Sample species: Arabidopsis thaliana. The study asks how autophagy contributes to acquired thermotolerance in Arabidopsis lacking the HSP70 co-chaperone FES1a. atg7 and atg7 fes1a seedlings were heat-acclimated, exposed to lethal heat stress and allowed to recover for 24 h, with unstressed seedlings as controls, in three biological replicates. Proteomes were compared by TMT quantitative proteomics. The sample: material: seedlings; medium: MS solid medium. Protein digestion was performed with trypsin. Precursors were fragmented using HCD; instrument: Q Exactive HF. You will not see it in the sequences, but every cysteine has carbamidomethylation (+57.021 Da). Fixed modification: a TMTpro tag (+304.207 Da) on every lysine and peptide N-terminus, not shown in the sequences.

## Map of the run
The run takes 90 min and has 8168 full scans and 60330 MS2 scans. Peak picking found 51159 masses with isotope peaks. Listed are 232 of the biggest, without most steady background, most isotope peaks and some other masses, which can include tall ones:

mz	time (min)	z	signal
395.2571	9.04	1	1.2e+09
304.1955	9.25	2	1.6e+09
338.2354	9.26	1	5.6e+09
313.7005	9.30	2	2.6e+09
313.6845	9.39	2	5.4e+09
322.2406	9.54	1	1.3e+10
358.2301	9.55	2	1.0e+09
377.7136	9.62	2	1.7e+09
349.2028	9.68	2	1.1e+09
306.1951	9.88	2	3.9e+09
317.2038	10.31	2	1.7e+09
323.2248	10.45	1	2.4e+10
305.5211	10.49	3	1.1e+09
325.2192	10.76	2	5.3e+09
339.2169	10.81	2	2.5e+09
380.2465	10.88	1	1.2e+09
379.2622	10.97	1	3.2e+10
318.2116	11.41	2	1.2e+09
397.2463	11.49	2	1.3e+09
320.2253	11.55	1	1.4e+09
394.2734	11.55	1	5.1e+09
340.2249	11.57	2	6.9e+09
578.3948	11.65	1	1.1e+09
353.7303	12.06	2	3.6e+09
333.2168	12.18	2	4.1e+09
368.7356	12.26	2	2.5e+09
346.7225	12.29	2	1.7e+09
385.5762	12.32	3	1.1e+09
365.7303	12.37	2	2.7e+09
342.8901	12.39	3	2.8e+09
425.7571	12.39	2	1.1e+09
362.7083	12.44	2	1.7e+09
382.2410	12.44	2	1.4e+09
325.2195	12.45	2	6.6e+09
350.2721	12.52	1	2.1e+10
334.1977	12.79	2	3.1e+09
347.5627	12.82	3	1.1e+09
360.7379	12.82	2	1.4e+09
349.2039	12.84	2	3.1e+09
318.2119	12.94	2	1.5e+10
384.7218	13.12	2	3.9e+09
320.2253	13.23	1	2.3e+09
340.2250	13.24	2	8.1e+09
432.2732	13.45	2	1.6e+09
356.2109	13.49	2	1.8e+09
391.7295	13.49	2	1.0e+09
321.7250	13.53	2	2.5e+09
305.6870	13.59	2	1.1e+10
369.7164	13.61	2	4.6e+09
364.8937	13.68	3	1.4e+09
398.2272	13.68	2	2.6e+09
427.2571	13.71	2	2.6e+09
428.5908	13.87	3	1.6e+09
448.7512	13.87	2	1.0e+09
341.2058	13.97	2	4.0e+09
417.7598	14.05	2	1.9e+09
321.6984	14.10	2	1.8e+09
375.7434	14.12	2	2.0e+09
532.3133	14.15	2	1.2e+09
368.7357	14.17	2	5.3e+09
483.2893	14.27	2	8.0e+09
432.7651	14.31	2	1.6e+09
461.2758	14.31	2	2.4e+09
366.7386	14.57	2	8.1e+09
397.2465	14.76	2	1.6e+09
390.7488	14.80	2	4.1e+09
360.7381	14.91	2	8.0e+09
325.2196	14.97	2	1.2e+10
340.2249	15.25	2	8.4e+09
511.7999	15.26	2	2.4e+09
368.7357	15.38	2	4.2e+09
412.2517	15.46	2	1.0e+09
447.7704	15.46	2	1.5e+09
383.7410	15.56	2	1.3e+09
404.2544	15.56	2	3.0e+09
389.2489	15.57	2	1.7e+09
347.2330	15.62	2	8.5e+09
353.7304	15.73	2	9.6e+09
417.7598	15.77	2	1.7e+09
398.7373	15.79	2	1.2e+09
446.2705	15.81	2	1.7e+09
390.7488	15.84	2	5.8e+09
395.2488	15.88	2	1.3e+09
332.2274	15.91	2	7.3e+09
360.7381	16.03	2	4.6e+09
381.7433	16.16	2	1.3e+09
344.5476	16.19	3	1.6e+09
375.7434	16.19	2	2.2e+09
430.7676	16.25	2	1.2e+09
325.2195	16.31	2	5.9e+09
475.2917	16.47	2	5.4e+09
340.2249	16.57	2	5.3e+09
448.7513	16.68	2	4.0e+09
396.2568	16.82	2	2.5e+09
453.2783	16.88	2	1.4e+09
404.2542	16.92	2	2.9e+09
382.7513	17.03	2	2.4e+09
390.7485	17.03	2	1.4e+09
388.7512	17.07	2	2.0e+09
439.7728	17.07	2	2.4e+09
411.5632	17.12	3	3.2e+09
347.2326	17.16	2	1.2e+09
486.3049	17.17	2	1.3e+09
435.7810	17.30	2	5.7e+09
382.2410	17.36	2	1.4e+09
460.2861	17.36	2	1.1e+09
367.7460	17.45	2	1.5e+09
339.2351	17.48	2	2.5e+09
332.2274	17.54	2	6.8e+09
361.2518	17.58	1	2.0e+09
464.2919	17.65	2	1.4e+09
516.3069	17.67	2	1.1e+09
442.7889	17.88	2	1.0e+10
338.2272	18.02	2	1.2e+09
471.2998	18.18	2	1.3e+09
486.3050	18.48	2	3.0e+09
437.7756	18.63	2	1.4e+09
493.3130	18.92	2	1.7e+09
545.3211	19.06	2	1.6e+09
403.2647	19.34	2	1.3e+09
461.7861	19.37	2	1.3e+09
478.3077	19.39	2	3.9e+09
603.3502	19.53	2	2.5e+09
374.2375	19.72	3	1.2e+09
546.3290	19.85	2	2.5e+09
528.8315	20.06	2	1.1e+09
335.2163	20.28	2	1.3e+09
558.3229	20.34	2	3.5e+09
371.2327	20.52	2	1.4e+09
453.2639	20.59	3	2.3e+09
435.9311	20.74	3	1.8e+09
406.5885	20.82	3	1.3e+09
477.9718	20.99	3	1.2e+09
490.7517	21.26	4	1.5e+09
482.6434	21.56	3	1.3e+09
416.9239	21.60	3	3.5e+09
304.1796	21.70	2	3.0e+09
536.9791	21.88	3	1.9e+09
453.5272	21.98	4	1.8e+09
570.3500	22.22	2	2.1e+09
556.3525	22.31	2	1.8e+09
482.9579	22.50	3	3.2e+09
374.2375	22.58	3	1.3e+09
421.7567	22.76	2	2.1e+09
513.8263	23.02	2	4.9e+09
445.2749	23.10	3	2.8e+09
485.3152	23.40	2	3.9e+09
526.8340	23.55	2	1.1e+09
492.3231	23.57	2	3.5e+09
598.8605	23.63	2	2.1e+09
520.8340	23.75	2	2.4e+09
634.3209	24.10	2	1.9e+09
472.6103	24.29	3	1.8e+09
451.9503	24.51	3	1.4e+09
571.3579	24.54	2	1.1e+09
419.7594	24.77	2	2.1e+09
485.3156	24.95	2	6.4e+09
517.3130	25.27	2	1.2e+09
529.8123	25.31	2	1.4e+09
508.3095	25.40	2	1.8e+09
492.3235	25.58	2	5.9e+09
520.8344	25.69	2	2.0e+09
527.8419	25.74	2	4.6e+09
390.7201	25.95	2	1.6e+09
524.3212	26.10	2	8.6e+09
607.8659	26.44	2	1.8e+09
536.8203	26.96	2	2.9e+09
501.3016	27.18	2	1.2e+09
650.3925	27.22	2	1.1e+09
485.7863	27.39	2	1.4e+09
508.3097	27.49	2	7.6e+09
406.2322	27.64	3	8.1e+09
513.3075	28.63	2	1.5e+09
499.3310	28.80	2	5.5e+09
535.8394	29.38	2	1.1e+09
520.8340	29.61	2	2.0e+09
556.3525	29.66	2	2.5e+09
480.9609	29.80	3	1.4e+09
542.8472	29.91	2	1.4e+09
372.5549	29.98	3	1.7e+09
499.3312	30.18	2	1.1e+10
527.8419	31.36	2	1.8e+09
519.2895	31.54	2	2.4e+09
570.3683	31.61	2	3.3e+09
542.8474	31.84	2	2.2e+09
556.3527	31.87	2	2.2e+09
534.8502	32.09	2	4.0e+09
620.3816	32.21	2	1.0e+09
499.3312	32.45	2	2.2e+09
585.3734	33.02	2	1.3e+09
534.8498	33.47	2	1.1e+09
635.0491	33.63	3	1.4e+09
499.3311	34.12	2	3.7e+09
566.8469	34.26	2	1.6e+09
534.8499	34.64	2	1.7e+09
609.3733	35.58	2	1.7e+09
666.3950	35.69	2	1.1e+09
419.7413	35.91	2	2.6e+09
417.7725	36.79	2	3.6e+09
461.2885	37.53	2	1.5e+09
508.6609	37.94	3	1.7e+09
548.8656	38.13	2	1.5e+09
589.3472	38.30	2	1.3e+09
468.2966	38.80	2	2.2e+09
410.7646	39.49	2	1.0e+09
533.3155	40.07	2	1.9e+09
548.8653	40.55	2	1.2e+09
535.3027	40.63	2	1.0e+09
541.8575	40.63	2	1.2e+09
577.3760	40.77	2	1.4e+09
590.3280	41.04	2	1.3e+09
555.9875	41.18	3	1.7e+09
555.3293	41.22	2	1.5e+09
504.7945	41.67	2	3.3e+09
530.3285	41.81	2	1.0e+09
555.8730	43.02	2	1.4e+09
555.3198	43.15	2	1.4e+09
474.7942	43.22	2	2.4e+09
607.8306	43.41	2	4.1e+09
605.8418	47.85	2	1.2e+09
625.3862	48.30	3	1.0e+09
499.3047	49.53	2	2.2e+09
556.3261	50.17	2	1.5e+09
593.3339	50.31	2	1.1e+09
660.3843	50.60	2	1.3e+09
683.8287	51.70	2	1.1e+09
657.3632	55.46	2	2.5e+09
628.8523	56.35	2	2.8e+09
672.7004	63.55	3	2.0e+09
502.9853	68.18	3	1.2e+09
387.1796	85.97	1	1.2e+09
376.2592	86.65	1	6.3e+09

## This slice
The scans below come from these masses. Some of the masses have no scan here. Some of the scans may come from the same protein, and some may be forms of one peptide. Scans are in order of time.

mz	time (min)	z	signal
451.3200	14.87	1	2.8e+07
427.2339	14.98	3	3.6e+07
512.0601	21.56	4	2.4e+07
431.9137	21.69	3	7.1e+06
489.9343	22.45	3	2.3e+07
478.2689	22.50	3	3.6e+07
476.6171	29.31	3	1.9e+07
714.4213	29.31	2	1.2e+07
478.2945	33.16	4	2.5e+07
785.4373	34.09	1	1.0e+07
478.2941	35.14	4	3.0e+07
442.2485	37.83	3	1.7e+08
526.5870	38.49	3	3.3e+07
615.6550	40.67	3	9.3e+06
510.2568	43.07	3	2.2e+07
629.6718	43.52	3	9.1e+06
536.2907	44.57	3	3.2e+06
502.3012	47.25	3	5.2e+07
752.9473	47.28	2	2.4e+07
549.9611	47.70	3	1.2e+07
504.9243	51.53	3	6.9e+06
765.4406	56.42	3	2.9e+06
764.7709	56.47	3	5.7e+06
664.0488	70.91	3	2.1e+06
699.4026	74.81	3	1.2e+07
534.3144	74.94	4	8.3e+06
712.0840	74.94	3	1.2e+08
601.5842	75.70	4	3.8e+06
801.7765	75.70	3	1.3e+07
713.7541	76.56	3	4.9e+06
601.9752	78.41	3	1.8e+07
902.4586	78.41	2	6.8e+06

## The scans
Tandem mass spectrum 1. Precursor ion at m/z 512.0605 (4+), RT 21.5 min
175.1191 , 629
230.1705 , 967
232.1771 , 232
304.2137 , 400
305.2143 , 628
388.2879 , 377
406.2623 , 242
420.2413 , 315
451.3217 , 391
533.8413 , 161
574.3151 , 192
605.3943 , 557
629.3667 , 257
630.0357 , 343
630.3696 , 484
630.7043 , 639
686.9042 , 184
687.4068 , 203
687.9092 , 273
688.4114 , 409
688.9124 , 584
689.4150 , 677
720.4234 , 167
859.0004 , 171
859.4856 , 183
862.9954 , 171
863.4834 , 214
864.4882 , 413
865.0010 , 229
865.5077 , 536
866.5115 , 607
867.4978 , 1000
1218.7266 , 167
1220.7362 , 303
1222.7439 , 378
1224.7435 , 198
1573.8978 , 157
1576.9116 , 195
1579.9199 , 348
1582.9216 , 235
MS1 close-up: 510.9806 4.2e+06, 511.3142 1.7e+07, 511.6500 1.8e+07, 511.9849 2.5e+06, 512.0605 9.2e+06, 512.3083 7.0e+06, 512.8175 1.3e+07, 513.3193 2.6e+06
Candidate: TVKEENEKR
Certainty: good
Source protein: Peroxisomal and mitochondrial division factor 2 (PMD2, Q9SHJ6)
Labelled peaks: y1 175.1191 | y2++ 304.2137 | tag ion 305.2143 | b1 406.2623 | b4++ 533.8413

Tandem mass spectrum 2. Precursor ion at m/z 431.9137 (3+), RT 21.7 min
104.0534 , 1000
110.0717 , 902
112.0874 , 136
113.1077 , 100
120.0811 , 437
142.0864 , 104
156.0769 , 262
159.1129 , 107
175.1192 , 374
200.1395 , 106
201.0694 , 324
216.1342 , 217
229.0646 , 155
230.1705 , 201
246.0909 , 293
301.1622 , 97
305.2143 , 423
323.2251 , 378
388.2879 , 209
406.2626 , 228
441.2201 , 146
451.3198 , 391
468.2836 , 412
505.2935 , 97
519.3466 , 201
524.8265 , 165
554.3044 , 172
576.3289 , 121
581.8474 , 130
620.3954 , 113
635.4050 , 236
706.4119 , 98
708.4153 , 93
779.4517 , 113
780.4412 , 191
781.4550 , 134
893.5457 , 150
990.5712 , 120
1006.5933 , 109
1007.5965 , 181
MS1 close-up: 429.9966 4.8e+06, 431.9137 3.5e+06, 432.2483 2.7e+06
Candidate: FSTVIHER at M+1
Certainty: speculative
Source protein: Catalase-2 (CAT2, P25819) (or a close relative), if the peptide is right
Labelled peaks: H immonium 110.0717 | R-NH3 immonium 112.0874 | F immonium 120.0811 | y1 175.1192 | tag ion 305.2143 | y3 441.2201 | y4 554.3044

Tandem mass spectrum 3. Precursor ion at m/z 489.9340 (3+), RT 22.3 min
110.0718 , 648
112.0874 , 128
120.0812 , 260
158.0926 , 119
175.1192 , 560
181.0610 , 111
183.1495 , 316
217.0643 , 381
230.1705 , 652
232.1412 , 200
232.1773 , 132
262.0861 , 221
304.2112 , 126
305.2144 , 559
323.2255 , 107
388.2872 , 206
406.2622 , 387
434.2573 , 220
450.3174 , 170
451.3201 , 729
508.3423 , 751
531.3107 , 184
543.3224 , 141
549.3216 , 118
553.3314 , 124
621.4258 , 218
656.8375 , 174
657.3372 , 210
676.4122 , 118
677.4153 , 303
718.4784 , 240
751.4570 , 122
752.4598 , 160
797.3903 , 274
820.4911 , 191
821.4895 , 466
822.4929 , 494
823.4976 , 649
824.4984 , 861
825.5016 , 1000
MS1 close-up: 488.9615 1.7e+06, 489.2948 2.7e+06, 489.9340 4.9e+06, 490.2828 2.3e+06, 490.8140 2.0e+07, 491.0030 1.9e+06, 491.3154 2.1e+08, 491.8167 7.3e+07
Candidate: TFTPERQER
Certainty: good
Source protein: Catalase-2 (CAT2, P25819)
Labelled peaks: R-NH3 immonium 112.0874 | F immonium 120.0812 | y1-NH3 158.0926 | y1 175.1192 | tag ion 305.2144 | b1 406.2622 | b2 553.3314 | y6-NH3 797.3903

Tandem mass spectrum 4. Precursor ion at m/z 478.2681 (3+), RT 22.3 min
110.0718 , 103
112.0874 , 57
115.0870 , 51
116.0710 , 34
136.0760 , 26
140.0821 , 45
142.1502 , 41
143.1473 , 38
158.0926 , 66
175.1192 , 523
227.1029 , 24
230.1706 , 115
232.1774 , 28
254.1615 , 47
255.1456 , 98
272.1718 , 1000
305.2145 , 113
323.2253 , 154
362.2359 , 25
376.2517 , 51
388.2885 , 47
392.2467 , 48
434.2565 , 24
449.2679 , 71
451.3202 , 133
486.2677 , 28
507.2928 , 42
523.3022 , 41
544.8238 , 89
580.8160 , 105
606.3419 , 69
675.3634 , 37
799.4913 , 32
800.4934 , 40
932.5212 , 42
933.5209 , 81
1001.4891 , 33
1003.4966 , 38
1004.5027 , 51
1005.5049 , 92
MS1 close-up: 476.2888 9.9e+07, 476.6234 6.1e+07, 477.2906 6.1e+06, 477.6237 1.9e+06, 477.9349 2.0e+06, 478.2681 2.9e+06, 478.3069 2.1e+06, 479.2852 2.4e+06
Candidate: GSPETLRDPR at M+1
Certainty: firm
Source protein: Catalase-2 (CAT2, P25819) (or a close relative)
Labelled peaks: R-NH3 immonium 112.0874 | y1-NH3 158.0926 | y1 175.1192 | internal PE 227.1029 | y2-H2O 254.1615 | y2-NH3 255.1456 | y2 272.1718 | tag ion 305.2145 | b1 362.2359 | b2 449.2679 | internal TLRD 486.2677 | b7++ 523.3022 | b8++ 580.8160 | b4 675.3634

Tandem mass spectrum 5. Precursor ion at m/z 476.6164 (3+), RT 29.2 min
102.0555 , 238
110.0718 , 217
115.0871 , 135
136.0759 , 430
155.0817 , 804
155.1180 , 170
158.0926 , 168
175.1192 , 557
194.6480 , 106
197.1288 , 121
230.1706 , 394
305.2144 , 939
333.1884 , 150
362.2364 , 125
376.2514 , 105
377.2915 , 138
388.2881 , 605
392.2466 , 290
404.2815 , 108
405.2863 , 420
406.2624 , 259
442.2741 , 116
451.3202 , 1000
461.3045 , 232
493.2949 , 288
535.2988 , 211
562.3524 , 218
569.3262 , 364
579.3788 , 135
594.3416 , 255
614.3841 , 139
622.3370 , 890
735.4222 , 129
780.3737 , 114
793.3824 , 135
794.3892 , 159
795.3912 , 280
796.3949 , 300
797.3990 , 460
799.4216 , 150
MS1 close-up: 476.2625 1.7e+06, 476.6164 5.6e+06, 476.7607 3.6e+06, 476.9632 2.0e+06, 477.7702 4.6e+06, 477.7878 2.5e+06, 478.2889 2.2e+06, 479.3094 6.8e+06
Candidate: STELNQK
Certainty: good
Source protein: Peroxisomal and mitochondrial division factor 2 (PMD2, Q9SHJ6) (or a close relative)
Labelled peaks: E immonium 102.0555 | tag ion 305.2144 | b1 392.2466 | y1 451.3202 | b2 493.2949 | y2-NH3 562.3524 | y2 579.3788 | a3 594.3416 | b3 622.3370 | b4 735.4222

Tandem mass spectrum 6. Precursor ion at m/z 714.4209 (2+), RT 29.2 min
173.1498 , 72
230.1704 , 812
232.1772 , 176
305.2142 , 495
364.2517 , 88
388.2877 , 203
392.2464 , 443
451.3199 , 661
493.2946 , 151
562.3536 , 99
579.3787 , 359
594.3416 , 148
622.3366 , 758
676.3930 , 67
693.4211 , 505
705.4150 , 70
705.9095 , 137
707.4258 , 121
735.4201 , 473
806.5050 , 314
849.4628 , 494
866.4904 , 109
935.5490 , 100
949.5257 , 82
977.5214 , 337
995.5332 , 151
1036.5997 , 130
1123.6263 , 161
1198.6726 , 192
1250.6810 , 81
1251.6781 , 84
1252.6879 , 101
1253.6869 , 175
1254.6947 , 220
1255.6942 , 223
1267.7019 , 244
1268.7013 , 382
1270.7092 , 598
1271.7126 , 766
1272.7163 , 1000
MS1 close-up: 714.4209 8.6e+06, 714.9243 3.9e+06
Same neutral mass as scan 5, at another charge and at about the same time. Shared peaks include that scan's b1, b2, b3, b4, y1 and y2.
Candidate: STELNQK
Certainty: firm
Source protein: Peroxisomal and mitochondrial division factor 2 (PMD2, Q9SHJ6) (or a close relative)
Labelled peaks: tag ion 305.2142 | a1 364.2517 | b1 392.2464 | y1 451.3199 | b2 493.2946 | y2-NH3 562.3536 | y2 579.3787 | a3 594.3416 | b3 622.3366 | y3-NH3 676.3930 | y3 693.4211 | precursor-H2O++ 705.4150 | precursor-NH3++ 705.9095 | a4 707.4258 | b4 735.4201 | y4 806.5050 | b5 849.4628 | y5 935.5490 | a6 949.5257 | b6 977.5214 | y6 1036.5997

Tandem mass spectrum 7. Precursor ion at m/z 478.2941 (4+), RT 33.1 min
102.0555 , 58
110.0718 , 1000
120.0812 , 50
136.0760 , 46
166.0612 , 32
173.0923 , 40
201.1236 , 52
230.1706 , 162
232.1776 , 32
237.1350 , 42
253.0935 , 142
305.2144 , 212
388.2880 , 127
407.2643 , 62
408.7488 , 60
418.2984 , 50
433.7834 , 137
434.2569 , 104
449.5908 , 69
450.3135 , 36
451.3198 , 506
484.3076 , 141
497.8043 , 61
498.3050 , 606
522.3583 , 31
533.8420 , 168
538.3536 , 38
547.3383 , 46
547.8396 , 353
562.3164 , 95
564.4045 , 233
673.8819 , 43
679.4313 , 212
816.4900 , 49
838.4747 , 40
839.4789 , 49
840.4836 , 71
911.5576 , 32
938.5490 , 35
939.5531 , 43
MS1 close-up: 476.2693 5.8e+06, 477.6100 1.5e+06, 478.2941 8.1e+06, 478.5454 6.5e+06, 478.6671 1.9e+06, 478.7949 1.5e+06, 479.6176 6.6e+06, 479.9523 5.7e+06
Candidate: EKEVHDLK
Certainty: firm
Source protein: Peroxisomal and mitochondrial division factor 2 (PMD2, Q9SHJ6)
Labelled peaks: E immonium 102.0555 | H immonium 110.0718 | internal VH 237.1350 | internal HD 253.0935 | tag ion 305.2144 | y4++ 408.7488 | b2++ 433.7834 | b1 434.2569 | b6+++ 449.5908 | y1 451.3198 | b3++ 498.3050 | b4++ 547.8396 | y2 564.4045 | b6++ 673.8819 | y3 679.4313 | y4 816.4900

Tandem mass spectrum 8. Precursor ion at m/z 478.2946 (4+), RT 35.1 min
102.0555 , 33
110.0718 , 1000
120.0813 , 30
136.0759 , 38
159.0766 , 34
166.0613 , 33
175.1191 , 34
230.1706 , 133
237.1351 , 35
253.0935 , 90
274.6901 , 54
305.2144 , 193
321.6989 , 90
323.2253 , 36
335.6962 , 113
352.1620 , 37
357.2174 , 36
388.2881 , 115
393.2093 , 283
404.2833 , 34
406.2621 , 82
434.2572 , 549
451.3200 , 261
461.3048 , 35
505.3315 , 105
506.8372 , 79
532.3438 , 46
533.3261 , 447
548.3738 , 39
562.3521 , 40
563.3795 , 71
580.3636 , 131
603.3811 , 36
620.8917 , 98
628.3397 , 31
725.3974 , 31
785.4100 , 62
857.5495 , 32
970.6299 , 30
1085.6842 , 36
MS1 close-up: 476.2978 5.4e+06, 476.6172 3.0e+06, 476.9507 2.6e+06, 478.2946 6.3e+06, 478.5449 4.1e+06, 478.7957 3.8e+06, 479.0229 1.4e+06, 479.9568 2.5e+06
Candidate: EVHDLKEK
Certainty: firm
Source protein: Peroxisomal and mitochondrial division factor 2 (PMD2, Q9SHJ6)
Labelled peaks: E immonium 102.0555 | H immonium 110.0718 | internal VH 237.1351 | internal HD 253.0935 | tag ion 305.2144 | b3++ 335.6962 | internal VHD 352.1620 | b4++ 393.2093 | a1 406.2621 | b1 434.2572 | y1 451.3200 | a2 505.3315 | y3++ 506.8372 | b2 533.3261 | y2-H2O 562.3521 | y4++ 563.3795 | y2 580.3636 | y5++ 620.8917 | b4 785.4100

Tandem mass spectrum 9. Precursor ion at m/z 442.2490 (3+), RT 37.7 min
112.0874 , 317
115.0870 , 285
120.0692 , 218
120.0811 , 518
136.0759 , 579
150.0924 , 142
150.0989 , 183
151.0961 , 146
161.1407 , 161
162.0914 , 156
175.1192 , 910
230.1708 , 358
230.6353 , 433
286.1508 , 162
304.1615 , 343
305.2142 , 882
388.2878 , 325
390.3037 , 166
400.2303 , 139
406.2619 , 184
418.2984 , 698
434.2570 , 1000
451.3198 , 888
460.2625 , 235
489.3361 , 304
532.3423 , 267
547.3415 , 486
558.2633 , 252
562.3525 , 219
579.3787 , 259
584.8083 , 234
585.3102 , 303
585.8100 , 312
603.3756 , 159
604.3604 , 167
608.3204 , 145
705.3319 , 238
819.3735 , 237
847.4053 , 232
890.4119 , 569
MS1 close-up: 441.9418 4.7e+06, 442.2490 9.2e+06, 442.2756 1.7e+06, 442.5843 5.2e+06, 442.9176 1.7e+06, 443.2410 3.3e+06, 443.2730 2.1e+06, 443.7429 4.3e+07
Candidate: LANFDRER
Certainty: firm
Source protein: Catalase-2 (CAT2, P25819) (or a close relative)
Labelled peaks: R-NH3 immonium 112.0874 | F immonium 120.0811 | y1 175.1192 | y3++ 230.6353 | y2-H2O 286.1508 | y2 304.1615 | tag ion 305.2142 | a1 390.3037 | b1 418.2984 | y3 460.2625 | b2 489.3361 | y4-NH3 558.2633 | b3 603.3756 | y5-NH3 705.3319 | y6-NH3 819.3735 | y7-NH3 890.4119

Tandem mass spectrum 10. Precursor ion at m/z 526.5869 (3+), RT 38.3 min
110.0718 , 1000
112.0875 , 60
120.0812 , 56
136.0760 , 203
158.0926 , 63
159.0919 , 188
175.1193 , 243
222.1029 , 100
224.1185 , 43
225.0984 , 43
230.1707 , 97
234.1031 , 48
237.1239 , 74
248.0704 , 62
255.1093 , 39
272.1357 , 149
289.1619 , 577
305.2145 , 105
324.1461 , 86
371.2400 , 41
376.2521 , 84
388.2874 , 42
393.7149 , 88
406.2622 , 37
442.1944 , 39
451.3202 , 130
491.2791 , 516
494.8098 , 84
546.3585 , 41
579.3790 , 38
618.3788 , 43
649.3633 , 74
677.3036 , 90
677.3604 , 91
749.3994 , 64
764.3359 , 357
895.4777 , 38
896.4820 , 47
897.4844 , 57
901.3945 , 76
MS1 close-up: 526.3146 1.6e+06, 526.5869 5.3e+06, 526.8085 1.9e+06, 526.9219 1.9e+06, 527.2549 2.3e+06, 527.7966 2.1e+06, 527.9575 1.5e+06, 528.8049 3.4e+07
Candidate: ADWHSCLDNR
Certainty: firm
Source protein: Aconitate hydratase 1 (ACO1, Q42560)
Labelled peaks: H immonium 110.0718 | R-NH3 immonium 112.0875 | y1-NH3 158.0926 | W immonium 159.0919 | y1 175.1193 | internal HS 225.0984 | internal SC 248.0704 | y2-NH3 272.1357 | y2 289.1619 | tag ion 305.2145 | internal WH 324.1461 | b1 376.2521 | y7-H2O++ 442.1944 | b2 491.2791 | a3 649.3633 | y5 677.3036 | b3 677.3604 | y6 764.3359 | y7 901.3945

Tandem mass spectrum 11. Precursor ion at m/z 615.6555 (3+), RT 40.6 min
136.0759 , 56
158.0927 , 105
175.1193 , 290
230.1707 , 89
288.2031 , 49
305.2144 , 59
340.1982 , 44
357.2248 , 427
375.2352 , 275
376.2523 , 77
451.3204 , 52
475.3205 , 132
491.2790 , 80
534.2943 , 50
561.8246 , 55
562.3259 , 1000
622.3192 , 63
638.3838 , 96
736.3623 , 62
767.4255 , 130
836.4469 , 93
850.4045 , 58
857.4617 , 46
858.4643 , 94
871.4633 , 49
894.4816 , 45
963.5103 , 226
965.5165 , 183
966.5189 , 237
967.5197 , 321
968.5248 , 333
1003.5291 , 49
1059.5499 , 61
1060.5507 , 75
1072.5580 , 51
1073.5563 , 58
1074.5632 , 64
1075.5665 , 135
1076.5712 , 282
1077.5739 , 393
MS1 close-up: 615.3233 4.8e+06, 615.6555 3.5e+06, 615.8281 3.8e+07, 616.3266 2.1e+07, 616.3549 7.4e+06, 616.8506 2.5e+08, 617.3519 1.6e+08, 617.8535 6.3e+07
Candidate: DAMNNLGGDSNK at M+1
Certainty: good
Source protein: Aconitate hydratase 1 (ACO1, Q42560)
Labelled peaks: tag ion 305.2144 | y1 451.3204 | b2 491.2790 | b3 622.3192 | b4 736.3623 | y4 767.4255 | b5 850.4045

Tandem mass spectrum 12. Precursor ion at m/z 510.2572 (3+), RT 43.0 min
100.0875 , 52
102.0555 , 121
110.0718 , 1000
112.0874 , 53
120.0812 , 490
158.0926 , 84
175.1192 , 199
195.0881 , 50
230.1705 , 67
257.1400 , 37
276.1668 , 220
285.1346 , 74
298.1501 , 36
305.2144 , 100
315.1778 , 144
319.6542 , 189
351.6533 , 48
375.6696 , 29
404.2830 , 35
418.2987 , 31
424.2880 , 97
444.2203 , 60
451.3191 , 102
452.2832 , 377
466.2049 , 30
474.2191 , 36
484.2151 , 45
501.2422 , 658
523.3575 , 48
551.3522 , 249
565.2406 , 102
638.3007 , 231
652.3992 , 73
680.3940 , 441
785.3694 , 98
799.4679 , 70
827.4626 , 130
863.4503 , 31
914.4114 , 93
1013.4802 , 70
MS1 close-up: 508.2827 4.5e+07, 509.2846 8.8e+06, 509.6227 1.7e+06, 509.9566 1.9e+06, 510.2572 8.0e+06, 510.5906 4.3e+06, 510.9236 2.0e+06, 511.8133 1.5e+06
Candidate: FVEFHGEGM[Oxidation]R
Certainty: firm
Source protein: Aconitate hydratase 1 (ACO1, Q42560)
Labelled peaks: E immonium 102.0555 | H immonium 110.0718 | R-NH3 immonium 112.0874 | F immonium 120.0812 | y1-NH3 158.0926 | y1 175.1192 | internal HG 195.0881 | internal FH-CO 257.1400 | internal FH 285.1346 | tag ion 305.2144 | y3-CH4SO 315.1778 | y6-CH4SO++ 319.6542 | y6++ 351.6533 | a1 424.2880 | y4-CH4SO 444.2203 | b1 452.2832 | y5-CH4SO 501.2422 | a2 523.3575 | b2 551.3522 | y5 565.2406 | y6-CH4SO 638.3007 | a3 652.3992 | b3 680.3940 | y7-CH4SO 785.3694 | a4 799.4679 | b4 827.4626 | y8-CH4SO 914.4114 | y9-CH4SO 1013.4802

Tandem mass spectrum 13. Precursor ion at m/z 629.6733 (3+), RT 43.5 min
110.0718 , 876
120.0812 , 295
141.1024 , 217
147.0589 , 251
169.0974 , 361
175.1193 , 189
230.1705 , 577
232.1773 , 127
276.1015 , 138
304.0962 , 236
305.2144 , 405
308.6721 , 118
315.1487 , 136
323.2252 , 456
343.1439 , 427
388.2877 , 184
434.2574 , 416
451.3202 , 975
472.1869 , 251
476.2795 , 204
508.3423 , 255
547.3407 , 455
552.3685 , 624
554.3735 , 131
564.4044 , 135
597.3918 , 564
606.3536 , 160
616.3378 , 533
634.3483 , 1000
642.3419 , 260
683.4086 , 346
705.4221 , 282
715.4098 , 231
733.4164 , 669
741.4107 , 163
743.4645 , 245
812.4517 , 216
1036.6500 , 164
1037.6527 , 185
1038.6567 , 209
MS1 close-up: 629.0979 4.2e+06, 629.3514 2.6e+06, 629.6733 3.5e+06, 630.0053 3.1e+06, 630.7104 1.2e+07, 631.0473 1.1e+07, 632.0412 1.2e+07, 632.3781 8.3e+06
Candidate: no confident match

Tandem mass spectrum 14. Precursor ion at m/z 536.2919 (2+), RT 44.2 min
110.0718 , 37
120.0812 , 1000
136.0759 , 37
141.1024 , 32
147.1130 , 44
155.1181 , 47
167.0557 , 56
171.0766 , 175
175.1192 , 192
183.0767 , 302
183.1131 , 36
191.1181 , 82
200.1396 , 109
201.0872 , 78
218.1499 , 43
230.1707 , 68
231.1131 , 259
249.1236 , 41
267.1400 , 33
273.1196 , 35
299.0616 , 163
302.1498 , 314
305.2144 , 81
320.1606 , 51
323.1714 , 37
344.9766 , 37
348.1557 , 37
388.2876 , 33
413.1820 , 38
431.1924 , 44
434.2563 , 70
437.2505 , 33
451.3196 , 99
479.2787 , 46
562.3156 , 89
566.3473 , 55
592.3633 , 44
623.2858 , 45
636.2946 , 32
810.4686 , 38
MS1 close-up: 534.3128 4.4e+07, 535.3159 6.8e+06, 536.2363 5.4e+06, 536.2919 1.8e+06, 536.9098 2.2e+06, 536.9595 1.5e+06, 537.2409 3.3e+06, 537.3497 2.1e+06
Candidate: not identified

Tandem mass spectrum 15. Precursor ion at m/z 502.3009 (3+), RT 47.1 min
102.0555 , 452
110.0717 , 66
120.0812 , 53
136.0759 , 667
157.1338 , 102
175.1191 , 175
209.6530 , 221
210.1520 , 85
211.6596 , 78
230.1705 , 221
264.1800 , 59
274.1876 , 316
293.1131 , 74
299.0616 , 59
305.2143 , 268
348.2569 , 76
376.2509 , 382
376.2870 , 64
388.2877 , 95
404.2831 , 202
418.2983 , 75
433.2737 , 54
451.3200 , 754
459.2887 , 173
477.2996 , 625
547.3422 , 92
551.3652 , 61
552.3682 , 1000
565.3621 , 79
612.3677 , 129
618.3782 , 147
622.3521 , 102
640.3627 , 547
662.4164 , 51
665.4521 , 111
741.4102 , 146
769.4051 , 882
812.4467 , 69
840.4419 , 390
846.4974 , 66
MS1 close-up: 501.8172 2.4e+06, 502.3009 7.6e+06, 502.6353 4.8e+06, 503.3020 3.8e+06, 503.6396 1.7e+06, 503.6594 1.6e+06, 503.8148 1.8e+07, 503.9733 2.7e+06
Candidate: ATYEAITK
Certainty: firm
Source protein: Aconitate hydratase 1 (ACO1, Q42560)
Labelled peaks: E immonium 102.0555 | Y immonium 136.0759 | internal YE 293.1131 | tag ion 305.2143 | a1 348.2569 | b1 376.2509 | y5++ 433.2737 | y1 451.3200 | b2-H2O 459.2887 | b2 477.2996 | y2 552.3682 | a3 612.3677 | b3-H2O 622.3521 | b3 640.3627 | y3 665.4521 | a4 741.4102 | b4 769.4051 | a5 812.4467 | b5 840.4419

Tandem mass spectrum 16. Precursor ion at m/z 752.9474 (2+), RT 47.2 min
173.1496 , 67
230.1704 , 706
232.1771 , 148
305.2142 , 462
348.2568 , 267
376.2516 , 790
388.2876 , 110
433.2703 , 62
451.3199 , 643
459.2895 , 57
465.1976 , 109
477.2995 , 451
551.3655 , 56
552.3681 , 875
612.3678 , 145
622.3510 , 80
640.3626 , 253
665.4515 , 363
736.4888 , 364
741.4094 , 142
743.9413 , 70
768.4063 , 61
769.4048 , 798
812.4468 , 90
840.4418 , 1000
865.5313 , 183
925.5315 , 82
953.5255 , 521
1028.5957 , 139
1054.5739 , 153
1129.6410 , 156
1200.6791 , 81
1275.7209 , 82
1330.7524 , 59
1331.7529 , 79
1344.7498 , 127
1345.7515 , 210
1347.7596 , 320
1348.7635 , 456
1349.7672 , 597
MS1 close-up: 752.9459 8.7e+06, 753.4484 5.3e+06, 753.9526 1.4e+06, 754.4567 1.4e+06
The same neutral mass as scan 15, in a different charge state and at about the same time. Shared peaks include that scan's b2, b3, b4, b5, y1, y2, y3 and y5++.
Candidate: ATYEAITK
Certainty: firm
Source protein: Aconitate hydratase 1 (ACO1, Q42560)
Labelled peaks: tag ion 305.2142 | a1 348.2568 | b1 376.2516 | y5++ 433.2703 | y1 451.3199 | b2-H2O 459.2895 | internal TYEA 465.1976 | b2 477.2995 | y2 552.3681 | a3 612.3678 | b3-H2O 622.3510 | b3 640.3626 | y3 665.4515 | y4 736.4888 | a4 741.4094 | precursor-H2O++ 743.9413 | b4 769.4048 | a5 812.4468 | b5 840.4418 | y5 865.5313 | a6 925.5315 | b6 953.5255 | y6 1028.5957 | b7 1054.5739 | y7 1129.6410

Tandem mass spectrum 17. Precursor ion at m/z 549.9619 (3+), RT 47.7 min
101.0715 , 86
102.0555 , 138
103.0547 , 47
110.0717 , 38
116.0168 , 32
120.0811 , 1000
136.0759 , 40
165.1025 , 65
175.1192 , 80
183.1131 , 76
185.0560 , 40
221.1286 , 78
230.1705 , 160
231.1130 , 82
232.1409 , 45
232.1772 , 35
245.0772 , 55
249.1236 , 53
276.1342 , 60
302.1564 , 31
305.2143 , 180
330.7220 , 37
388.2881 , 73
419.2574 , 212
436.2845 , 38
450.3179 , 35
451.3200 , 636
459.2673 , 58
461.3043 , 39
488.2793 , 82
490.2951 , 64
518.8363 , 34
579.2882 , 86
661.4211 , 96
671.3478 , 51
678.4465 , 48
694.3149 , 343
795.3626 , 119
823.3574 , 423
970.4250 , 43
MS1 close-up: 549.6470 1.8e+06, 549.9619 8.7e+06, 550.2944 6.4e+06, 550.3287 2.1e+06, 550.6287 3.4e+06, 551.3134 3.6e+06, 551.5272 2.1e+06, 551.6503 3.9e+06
Candidate: NCDEFQVK
Certainty: firm
Source protein: Aconitate hydratase 1 (ACO1, Q42560)
Labelled peaks: Q immonium 101.0715 | E immonium 102.0555 | F immonium 120.0811 | internal DE 245.0772 | internal FQ 276.1342 | tag ion 305.2143 | b1 419.2574 | y1 451.3200 | b2 579.2882 | y3-NH3 661.4211 | y3 678.4465 | b3 694.3149 | a4 795.3626 | b4 823.3574 | b5 970.4250

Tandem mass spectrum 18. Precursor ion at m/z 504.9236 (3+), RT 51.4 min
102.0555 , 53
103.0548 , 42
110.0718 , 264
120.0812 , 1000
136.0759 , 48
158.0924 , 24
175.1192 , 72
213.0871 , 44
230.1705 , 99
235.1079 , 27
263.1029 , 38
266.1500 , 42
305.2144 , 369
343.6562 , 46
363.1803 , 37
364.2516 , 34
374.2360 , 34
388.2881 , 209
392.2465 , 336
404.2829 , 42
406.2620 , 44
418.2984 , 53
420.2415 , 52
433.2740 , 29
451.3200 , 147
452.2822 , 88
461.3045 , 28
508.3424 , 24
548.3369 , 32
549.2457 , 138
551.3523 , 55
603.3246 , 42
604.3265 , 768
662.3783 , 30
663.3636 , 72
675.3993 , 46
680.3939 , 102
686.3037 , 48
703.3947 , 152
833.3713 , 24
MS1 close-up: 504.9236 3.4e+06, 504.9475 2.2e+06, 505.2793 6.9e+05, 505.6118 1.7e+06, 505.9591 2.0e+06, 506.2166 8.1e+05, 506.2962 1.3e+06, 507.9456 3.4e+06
Against scan 12, the neutral mass is about 16.00 Da lighter. The peaks in common include scan 12's b1, b2, b3 and y1. Moved by the same mass, divided by the ion's charge: scan 12's y5 to 549.2457, y6++ to 343.6562.
Candidate: FVEFHGEGMR
Certainty: firm
Source protein: Aconitate hydratase 1 (ACO1, Q42560)
Labelled peaks: E immonium 102.0555 | H immonium 110.0718 | F immonium 120.0812 | y1-NH3 158.0924 | y1 175.1192 | tag ion 305.2144 | y6++ 343.6562 | y3 363.1803 | b1 452.2822 | y5 549.2457 | b2 551.3523 | b3-H2O 662.3783 | b3 680.3939 | y6 686.3037 | y7 833.3713

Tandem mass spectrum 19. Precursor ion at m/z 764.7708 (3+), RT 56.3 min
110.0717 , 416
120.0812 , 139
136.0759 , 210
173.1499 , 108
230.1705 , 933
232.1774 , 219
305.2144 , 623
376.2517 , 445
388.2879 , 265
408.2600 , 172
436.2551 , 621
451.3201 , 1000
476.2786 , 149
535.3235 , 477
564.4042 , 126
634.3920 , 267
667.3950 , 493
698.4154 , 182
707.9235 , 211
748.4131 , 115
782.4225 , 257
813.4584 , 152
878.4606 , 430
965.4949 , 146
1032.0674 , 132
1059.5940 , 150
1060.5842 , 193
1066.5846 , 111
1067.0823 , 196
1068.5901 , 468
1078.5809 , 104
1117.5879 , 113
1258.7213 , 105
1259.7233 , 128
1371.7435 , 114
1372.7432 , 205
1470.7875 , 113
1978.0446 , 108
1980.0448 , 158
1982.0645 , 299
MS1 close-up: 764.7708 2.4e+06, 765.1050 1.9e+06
Candidate: MVVEDSLKDSEK
Certainty: firm
Source protein: Peroxisomal and mitochondrial division factor 2 (PMD2, Q9SHJ6)
Labelled peaks: tag ion 305.2144 | a1 408.2600 | b1 436.2551 | y1 451.3201 | b2 535.3235 | b3 634.3920 | y3 667.3950 | y7++ 707.9235 | y4 782.4225 | b9++ 813.4584 | b5 878.4606 | b6 965.4949 | b7 1078.5809

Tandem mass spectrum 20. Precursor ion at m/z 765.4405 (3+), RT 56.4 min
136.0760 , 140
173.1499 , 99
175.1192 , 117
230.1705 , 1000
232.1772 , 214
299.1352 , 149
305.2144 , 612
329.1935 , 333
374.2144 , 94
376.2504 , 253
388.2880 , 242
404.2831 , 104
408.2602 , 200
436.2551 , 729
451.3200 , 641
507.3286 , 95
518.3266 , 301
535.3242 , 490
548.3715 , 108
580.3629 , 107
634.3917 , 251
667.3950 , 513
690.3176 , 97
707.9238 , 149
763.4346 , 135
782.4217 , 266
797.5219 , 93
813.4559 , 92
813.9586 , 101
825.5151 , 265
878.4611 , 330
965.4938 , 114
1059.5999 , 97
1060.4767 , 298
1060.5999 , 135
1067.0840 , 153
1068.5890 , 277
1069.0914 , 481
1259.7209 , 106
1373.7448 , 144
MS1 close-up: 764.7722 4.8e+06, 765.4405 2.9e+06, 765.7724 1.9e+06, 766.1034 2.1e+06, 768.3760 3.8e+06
Candidate: MVVEDSLKDSEK at M+2
Certainty: firm
Source protein: Peroxisomal and mitochondrial division factor 2 (PMD2, Q9SHJ6)
Labelled peaks: tag ion 305.2144 | a1 408.2602 | b1 436.2551 | y1 451.3200 | a2 507.3286 | b2 535.3242 | y2 580.3629 | b3 634.3917 | y3 667.3950 | y7++ 707.9238 | b4 763.4346 | y4 782.4217 | b9++ 813.4559 | b9++ 13C 813.9586 | b5 878.4611 | b6 965.4938

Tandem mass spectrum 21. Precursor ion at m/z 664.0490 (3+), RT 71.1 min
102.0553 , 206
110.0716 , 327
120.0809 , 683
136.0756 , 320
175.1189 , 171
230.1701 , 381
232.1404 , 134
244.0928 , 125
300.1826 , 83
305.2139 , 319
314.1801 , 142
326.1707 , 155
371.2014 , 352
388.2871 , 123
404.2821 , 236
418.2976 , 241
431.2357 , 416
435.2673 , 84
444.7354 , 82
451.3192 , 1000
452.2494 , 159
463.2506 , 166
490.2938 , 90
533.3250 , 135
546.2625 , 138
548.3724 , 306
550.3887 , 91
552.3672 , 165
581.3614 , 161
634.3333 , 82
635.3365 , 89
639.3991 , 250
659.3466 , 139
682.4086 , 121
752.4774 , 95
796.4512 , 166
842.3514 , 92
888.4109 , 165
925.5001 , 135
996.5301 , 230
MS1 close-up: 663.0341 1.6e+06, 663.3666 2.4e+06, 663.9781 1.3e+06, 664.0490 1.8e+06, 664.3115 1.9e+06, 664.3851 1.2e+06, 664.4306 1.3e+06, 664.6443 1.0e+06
Candidate: IYTNEAIELSTK
Certainty: firm
Source protein: Geranylgeranyl transferase type-2 subunit alpha 1 (RGTA1, Q8VYB7)
Labelled peaks: E immonium 102.0553 | Y immonium 136.0756 | tag ion 305.2139 | b1 418.2976 | y1 451.3192 | y7++ 533.3250 | y2 552.3672 | b2 581.3614 | y3 639.3991 | b3 682.4086 | y4 752.4774 | b4 796.4512 | b5 925.5001 | b6 996.5301

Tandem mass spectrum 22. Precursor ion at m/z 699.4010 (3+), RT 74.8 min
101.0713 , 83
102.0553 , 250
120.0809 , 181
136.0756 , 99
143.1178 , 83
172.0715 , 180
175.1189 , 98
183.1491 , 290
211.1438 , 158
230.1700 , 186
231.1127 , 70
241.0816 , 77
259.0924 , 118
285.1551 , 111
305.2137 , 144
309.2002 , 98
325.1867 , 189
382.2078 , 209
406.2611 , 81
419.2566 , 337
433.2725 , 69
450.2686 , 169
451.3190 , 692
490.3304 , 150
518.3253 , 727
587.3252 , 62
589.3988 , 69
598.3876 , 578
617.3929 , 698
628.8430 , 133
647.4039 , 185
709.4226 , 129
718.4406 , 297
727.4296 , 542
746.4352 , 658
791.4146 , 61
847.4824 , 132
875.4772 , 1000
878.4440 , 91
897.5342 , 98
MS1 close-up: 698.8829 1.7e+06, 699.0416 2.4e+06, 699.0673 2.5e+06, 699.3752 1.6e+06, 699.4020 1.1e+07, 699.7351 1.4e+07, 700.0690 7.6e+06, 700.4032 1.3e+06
Candidate: NVVEEPLNGIEFK
Certainty: firm
Source protein: Peroxisomal and mitochondrial division factor 2 (PMD2, Q9SHJ6)
Labelled peaks: E immonium 102.0553 | F immonium 120.0809 | internal NG 172.0715 | internal PL-CO 183.1491 | internal PL 211.1438 | internal EE-H2O 241.0816 | internal EE 259.0924 | internal LNG 285.1551 | tag ion 305.2137 | internal PLN 325.1867 | internal PLNG 382.2078 | b1 419.2566 | y1 451.3190 | a2 490.3304 | b2 518.3253 | a3 589.3988 | y2 598.3876 | b3 617.3929 | y3-H2O 709.4226 | a4 718.4406 | y3 727.4296 | b4 746.4352 | a5 847.4824 | b5 875.4772 | y5 897.5342

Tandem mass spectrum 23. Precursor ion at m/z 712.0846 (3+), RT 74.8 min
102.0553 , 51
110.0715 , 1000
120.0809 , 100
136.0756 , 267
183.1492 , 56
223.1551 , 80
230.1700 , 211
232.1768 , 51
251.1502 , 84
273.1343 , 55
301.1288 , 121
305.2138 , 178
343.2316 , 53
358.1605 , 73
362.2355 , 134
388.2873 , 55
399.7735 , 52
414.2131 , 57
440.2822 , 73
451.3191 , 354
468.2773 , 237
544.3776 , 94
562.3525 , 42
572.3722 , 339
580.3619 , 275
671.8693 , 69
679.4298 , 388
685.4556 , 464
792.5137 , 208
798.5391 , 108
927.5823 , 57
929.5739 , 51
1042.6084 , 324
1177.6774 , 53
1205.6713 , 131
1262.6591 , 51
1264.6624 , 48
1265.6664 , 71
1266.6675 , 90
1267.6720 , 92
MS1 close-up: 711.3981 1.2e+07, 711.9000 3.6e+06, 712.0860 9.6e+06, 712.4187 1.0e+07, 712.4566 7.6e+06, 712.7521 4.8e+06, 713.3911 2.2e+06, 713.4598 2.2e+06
Candidate: GPILLEDYHLVEK
Certainty: firm
Source protein: Catalase-2 (CAT2, P25819)
Labelled peaks: E immonium 102.0553 | H immonium 110.0715 | Y immonium 136.0756 | internal HL-CO 223.1551 | internal HL 251.1502 | internal YH-CO 273.1343 | internal YH 301.1288 | tag ion 305.2138 | internal LED 358.1605 | b1 362.2355 | internal YHL 414.2131 | y1 451.3191 | a3 544.3776 | y2-H2O 562.3525 | b3 572.3722 | y2 580.3619 | b9++ 671.8693 | y3 679.4298 | b4 685.4556 | y4 792.5137 | b5 798.5391 | b6 927.5823 | y5 929.5739 | b7 1042.6084 | a8 1177.6774 | b8 1205.6713

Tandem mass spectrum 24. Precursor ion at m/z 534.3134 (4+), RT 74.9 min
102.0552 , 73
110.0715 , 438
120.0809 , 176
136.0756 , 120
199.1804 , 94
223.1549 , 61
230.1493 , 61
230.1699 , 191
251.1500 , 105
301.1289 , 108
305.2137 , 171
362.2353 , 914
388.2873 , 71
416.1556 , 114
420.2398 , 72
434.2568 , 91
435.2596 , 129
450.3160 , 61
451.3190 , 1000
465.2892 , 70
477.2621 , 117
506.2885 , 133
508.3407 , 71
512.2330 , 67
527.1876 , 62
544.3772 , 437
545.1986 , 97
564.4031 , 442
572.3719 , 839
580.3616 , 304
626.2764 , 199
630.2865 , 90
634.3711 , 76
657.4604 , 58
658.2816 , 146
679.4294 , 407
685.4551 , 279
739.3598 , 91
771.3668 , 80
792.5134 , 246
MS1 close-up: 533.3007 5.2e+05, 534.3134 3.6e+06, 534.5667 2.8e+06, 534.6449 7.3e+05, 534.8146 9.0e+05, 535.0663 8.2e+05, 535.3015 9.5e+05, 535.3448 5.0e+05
Same neutral mass as scan 23, in a different charge state and at about the same time. The peaks in common include scan 23's b1, b3, b4, y1, y2, y3 and y4.
Candidate: GPILLEDYHLVEK
Certainty: firm
Source protein: Catalase-2 (CAT2, P25819)
Labelled peaks: E immonium 102.0552 | H immonium 110.0715 | Y immonium 136.0756 | internal HL-CO 223.1549 | internal HL 251.1500 | internal YH 301.1289 | tag ion 305.2137 | b1 362.2353 | internal DYH 416.1556 | y1 451.3190 | y5++ 465.2892 | a3 544.3772 | internal EDYH 545.1986 | b3 572.3719 | y2 580.3616 | a4 657.4604 | y3 679.4294 | b4 685.4551 | y4 792.5134

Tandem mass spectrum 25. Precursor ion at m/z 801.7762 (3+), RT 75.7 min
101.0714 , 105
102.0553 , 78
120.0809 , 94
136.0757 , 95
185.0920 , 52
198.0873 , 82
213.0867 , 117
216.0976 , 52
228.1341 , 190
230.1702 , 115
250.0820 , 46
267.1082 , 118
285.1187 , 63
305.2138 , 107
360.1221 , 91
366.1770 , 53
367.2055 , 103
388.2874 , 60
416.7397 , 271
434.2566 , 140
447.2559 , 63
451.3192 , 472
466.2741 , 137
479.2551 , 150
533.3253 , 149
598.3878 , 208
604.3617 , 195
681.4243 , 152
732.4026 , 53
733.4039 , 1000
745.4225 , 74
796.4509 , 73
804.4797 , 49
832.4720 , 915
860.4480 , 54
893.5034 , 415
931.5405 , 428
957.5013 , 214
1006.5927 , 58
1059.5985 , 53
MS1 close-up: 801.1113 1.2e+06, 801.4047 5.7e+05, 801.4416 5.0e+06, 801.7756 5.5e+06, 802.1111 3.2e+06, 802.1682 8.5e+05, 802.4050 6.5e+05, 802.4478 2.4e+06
Candidate: EVAEVVQSSVLPDM[Oxidation]FK at M+1
Certainty: firm
Source protein: Aconitate hydratase 1 (ACO1, Q42560)
Labelled peaks: Q immonium 101.0714 | E immonium 102.0553 | F immonium 120.0809 | internal PD-CO 185.0920 | internal QS-H2O 198.0873 | internal PD 213.0867 | internal QS 216.0976 | internal VQ 228.1341 | tag ion 305.2138 | internal PDM[Oxidation] 360.1221 | b1 434.2566 | y5-CH4SO++ 447.2559 | y1 451.3192 | y5++ 479.2551 | b2 533.3253 | y2 598.3878 | b3 604.3617 | y3-CH4SO 681.4243 | b4 733.4039 | y3 745.4225 | y4-CH4SO 796.4509 | a5 804.4797 | b5 832.4720 | y4 860.4480 | y5-CH4SO 893.5034 | b6 931.5405 | y5 957.5013 | y6-CH4SO 1006.5927 | b7 1059.5985

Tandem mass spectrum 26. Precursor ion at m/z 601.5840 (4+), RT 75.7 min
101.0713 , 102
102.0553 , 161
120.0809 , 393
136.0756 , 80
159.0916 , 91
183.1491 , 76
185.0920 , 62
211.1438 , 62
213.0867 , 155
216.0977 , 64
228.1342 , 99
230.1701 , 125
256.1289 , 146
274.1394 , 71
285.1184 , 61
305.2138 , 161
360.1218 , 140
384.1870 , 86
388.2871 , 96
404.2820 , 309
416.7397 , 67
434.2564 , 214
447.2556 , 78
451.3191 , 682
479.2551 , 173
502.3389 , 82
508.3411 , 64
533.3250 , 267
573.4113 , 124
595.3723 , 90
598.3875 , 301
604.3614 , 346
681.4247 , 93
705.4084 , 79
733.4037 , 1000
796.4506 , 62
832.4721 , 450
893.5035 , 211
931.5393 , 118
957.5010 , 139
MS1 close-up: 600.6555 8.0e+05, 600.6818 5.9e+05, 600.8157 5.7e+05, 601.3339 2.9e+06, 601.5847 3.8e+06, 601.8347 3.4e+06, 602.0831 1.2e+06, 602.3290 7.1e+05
Candidate: EVAEVVQSSVLPDM[Oxidation]FK at M+1
Certainty: firm
Source protein: Aconitate hydratase 1 (ACO1, Q42560)
Labelled peaks: Q immonium 101.0713 | E immonium 102.0553 | F immonium 120.0809 | internal LP-CO 183.1491 | internal PD-CO 185.0920 | internal LP 211.1438 | internal PD 213.0867 | internal QS 216.0977 | internal VQ 228.1342 | internal SSV-H2O 256.1289 | internal SSV 274.1394 | tag ion 305.2138 | internal PDM[Oxidation] 360.1218 | b1 434.2564 | y5-CH4SO++ 447.2556 | y1 451.3191 | y5++ 479.2551 | b2 533.3250 | y2 598.3875 | b3 604.3614 | y3-CH4SO 681.4247 | a4 705.4084 | b4 733.4037 | y4-CH4SO 796.4506 | b5 832.4721 | y5-CH4SO 893.5035 | b6 931.5393 | y5 957.5010

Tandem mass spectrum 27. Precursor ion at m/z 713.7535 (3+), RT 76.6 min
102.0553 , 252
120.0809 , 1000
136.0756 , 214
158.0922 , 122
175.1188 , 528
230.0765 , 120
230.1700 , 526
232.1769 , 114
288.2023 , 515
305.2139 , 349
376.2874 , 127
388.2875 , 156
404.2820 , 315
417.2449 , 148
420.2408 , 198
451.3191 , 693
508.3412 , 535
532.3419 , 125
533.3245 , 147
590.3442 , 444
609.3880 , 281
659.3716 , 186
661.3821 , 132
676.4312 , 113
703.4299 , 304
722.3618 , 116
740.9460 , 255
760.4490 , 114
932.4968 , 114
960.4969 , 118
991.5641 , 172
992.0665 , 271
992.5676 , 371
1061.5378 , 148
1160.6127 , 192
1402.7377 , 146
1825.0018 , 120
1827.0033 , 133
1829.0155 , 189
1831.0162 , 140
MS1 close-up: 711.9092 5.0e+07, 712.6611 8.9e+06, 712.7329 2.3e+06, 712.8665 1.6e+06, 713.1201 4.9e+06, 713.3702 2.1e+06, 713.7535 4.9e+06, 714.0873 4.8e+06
Candidate: KIESLTAEIEELR
Certainty: firm
Source protein: Peroxisomal and mitochondrial division factor 2 (PMD2, Q9SHJ6)
Labelled peaks: E immonium 102.0553 | y1-NH3 158.0922 | y1 175.1188 | y2 288.2023 | tag ion 305.2139 | y3 417.2449 | y5 659.3716 | b7++ 676.4312 | b8++ 740.9460 | y8 960.4969 | y10 1160.6127 | y12 1402.7377

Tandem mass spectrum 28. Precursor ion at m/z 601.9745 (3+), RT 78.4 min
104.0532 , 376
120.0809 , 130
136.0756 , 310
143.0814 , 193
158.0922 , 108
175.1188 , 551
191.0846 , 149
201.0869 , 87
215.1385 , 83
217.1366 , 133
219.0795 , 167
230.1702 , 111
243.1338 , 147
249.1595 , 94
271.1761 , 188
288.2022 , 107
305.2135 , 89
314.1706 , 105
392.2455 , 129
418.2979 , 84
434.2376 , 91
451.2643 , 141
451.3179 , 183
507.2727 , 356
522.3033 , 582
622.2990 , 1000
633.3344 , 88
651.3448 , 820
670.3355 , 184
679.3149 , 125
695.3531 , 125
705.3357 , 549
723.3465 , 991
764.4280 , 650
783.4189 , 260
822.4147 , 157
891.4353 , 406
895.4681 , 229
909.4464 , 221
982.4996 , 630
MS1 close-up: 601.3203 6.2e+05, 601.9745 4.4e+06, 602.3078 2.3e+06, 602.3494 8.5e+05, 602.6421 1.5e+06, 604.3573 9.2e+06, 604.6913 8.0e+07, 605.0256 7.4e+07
Candidate: SDDTVSMIEAYLR
Certainty: firm
Source protein: Aconitate hydratase 1 (ACO1, Q42560)
Labelled peaks: M immonium 104.0532 | Y immonium 136.0756 | y1-NH3 158.0922 | y1 175.1188 | internal SM-CO 191.0846 | internal EA 201.0869 | internal IE-CO 215.1385 | internal SM 219.0795 | internal IE 243.1338 | y2-NH3 271.1761 | y2 288.2022 | tag ion 305.2135 | internal IEA 314.1706 | b1 392.2455 | y3-NH3 434.2376 | y3 451.2643 | b2 507.2727 | y4 522.3033 | b3 622.2990 | y5-H2O 633.3344 | y5 651.3448 | a4 695.3531 | b4-H2O 705.3357 | b4 723.3465 | y6 764.4280 | b5 822.4147 | b6-H2O 891.4353 | y7 895.4681 | b6 909.4464 | y8 982.4996

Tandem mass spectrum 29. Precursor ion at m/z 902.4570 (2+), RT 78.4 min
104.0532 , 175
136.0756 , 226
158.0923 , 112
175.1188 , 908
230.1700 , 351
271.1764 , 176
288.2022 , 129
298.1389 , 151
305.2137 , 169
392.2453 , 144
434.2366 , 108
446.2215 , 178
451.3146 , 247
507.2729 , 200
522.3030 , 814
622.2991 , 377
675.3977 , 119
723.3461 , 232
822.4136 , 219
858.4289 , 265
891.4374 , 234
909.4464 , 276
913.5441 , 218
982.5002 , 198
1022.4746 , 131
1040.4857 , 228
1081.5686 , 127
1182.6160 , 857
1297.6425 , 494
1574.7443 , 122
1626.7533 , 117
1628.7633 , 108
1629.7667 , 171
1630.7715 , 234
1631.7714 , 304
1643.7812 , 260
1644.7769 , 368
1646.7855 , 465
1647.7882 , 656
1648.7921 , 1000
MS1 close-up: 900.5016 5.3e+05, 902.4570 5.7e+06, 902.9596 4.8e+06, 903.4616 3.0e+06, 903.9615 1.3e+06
Same neutral mass as scan 28, at another charge and at about the same time. The peaks in common include that scan's b3, b4, b5, b6, y1, y2, y4 and y8.
Candidate: SDDTVSMIEAYLR
Certainty: firm
Source protein: Aconitate hydratase 1 (ACO1, Q42560)
Labelled peaks: M immonium 104.0532 | Y immonium 136.0756 | y1-NH3 158.0923 | y1 175.1188 | y2-NH3 271.1764 | y2 288.2022 | tag ion 305.2137 | b1 392.2453 | y3-NH3 434.2366 | b2 507.2729 | y4 522.3030 | b3 622.2991 | b4 723.3461 | b5 822.4136 | b6-H2O 891.4374 | b6 909.4464 | y8 982.5002 | b7-H2O 1022.4746 | b7 1040.4857 | y9 1081.5686 | y10 1182.6160 | y11 1297.6425

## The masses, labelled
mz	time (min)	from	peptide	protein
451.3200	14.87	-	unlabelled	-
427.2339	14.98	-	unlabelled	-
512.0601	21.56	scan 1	TVKEENEKR	PMD2
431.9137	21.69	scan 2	FSTVIHER at M+1 (only a guess)	CAT2 (or a close relative), if the peptide is right
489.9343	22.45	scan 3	TFTPERQER	CAT2
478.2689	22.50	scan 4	GSPETLRDPR at M+1	CAT2 (or a close relative)
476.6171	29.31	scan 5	STELNQK	PMD2 (or a close relative)
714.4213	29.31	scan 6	STELNQK	PMD2 (or a close relative)
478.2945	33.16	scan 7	EKEVHDLK	PMD2
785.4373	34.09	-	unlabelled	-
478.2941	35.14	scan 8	EVHDLKEK	PMD2
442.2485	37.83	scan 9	LANFDRER	CAT2 (or a close relative)
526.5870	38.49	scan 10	ADWHSCLDNR	ACO1
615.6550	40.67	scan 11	DAMNNLGGDSNK at M+1	ACO1
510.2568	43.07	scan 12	FVEFHGEGM[Oxidation]R	ACO1
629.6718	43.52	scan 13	unlabelled	-
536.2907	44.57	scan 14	unlabelled	-
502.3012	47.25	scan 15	ATYEAITK	ACO1
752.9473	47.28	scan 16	ATYEAITK	ACO1
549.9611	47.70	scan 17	NCDEFQVK	ACO1
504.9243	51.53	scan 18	FVEFHGEGMR	ACO1
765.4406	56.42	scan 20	MVVEDSLKDSEK at M+2	PMD2
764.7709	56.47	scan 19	MVVEDSLKDSEK	PMD2
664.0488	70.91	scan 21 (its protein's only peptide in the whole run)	IYTNEAIELSTK	RGTA1 (rests on one peptide)
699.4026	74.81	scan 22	NVVEEPLNGIEFK	PMD2
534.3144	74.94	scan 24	GPILLEDYHLVEK	CAT2
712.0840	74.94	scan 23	GPILLEDYHLVEK	CAT2
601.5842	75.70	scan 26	EVAEVVQSSVLPDM[Oxidation]FK at M+1	ACO1
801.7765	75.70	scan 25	EVAEVVQSSVLPDM[Oxidation]FK at M+1	ACO1
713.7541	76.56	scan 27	KIESLTAEIEELR	PMD2
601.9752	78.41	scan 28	SDDTVSMIEAYLR	ACO1
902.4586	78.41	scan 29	SDDTVSMIEAYLR	ACO1

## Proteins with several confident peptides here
- Scans 1, 5, 6, 7, 8, 19, 20, 22 and 27: 7 peptides of Peroxisomal and mitochondrial division factor 2 (PMD2, Q9SHJ6). These scans cover residues 31-37, 58-70, 158-166, 203-212, 235-246 and 274-286 of its 323 residues. 1 of the peptides could also come from a close relative.
- Scans 3, 4, 9, 23 and 24: 4 peptides of Catalase-2 (CAT2, P25819). These scans cover residues 38-58, 111-120 and 437-445 of its 492 residues. 2 of the peptides could also come from a close relative. Scan 2 may belong here too.
- Scans 10, 11, 12, 15, 16, 17, 18, 25, 26, 28 and 29: 7 peptides of Aconitate hydratase 1 (ACO1, Q42560). These scans cover residues 53-60, 106-117, 281-290, 330-342, 391-400 and 599-622 of its 898 residues.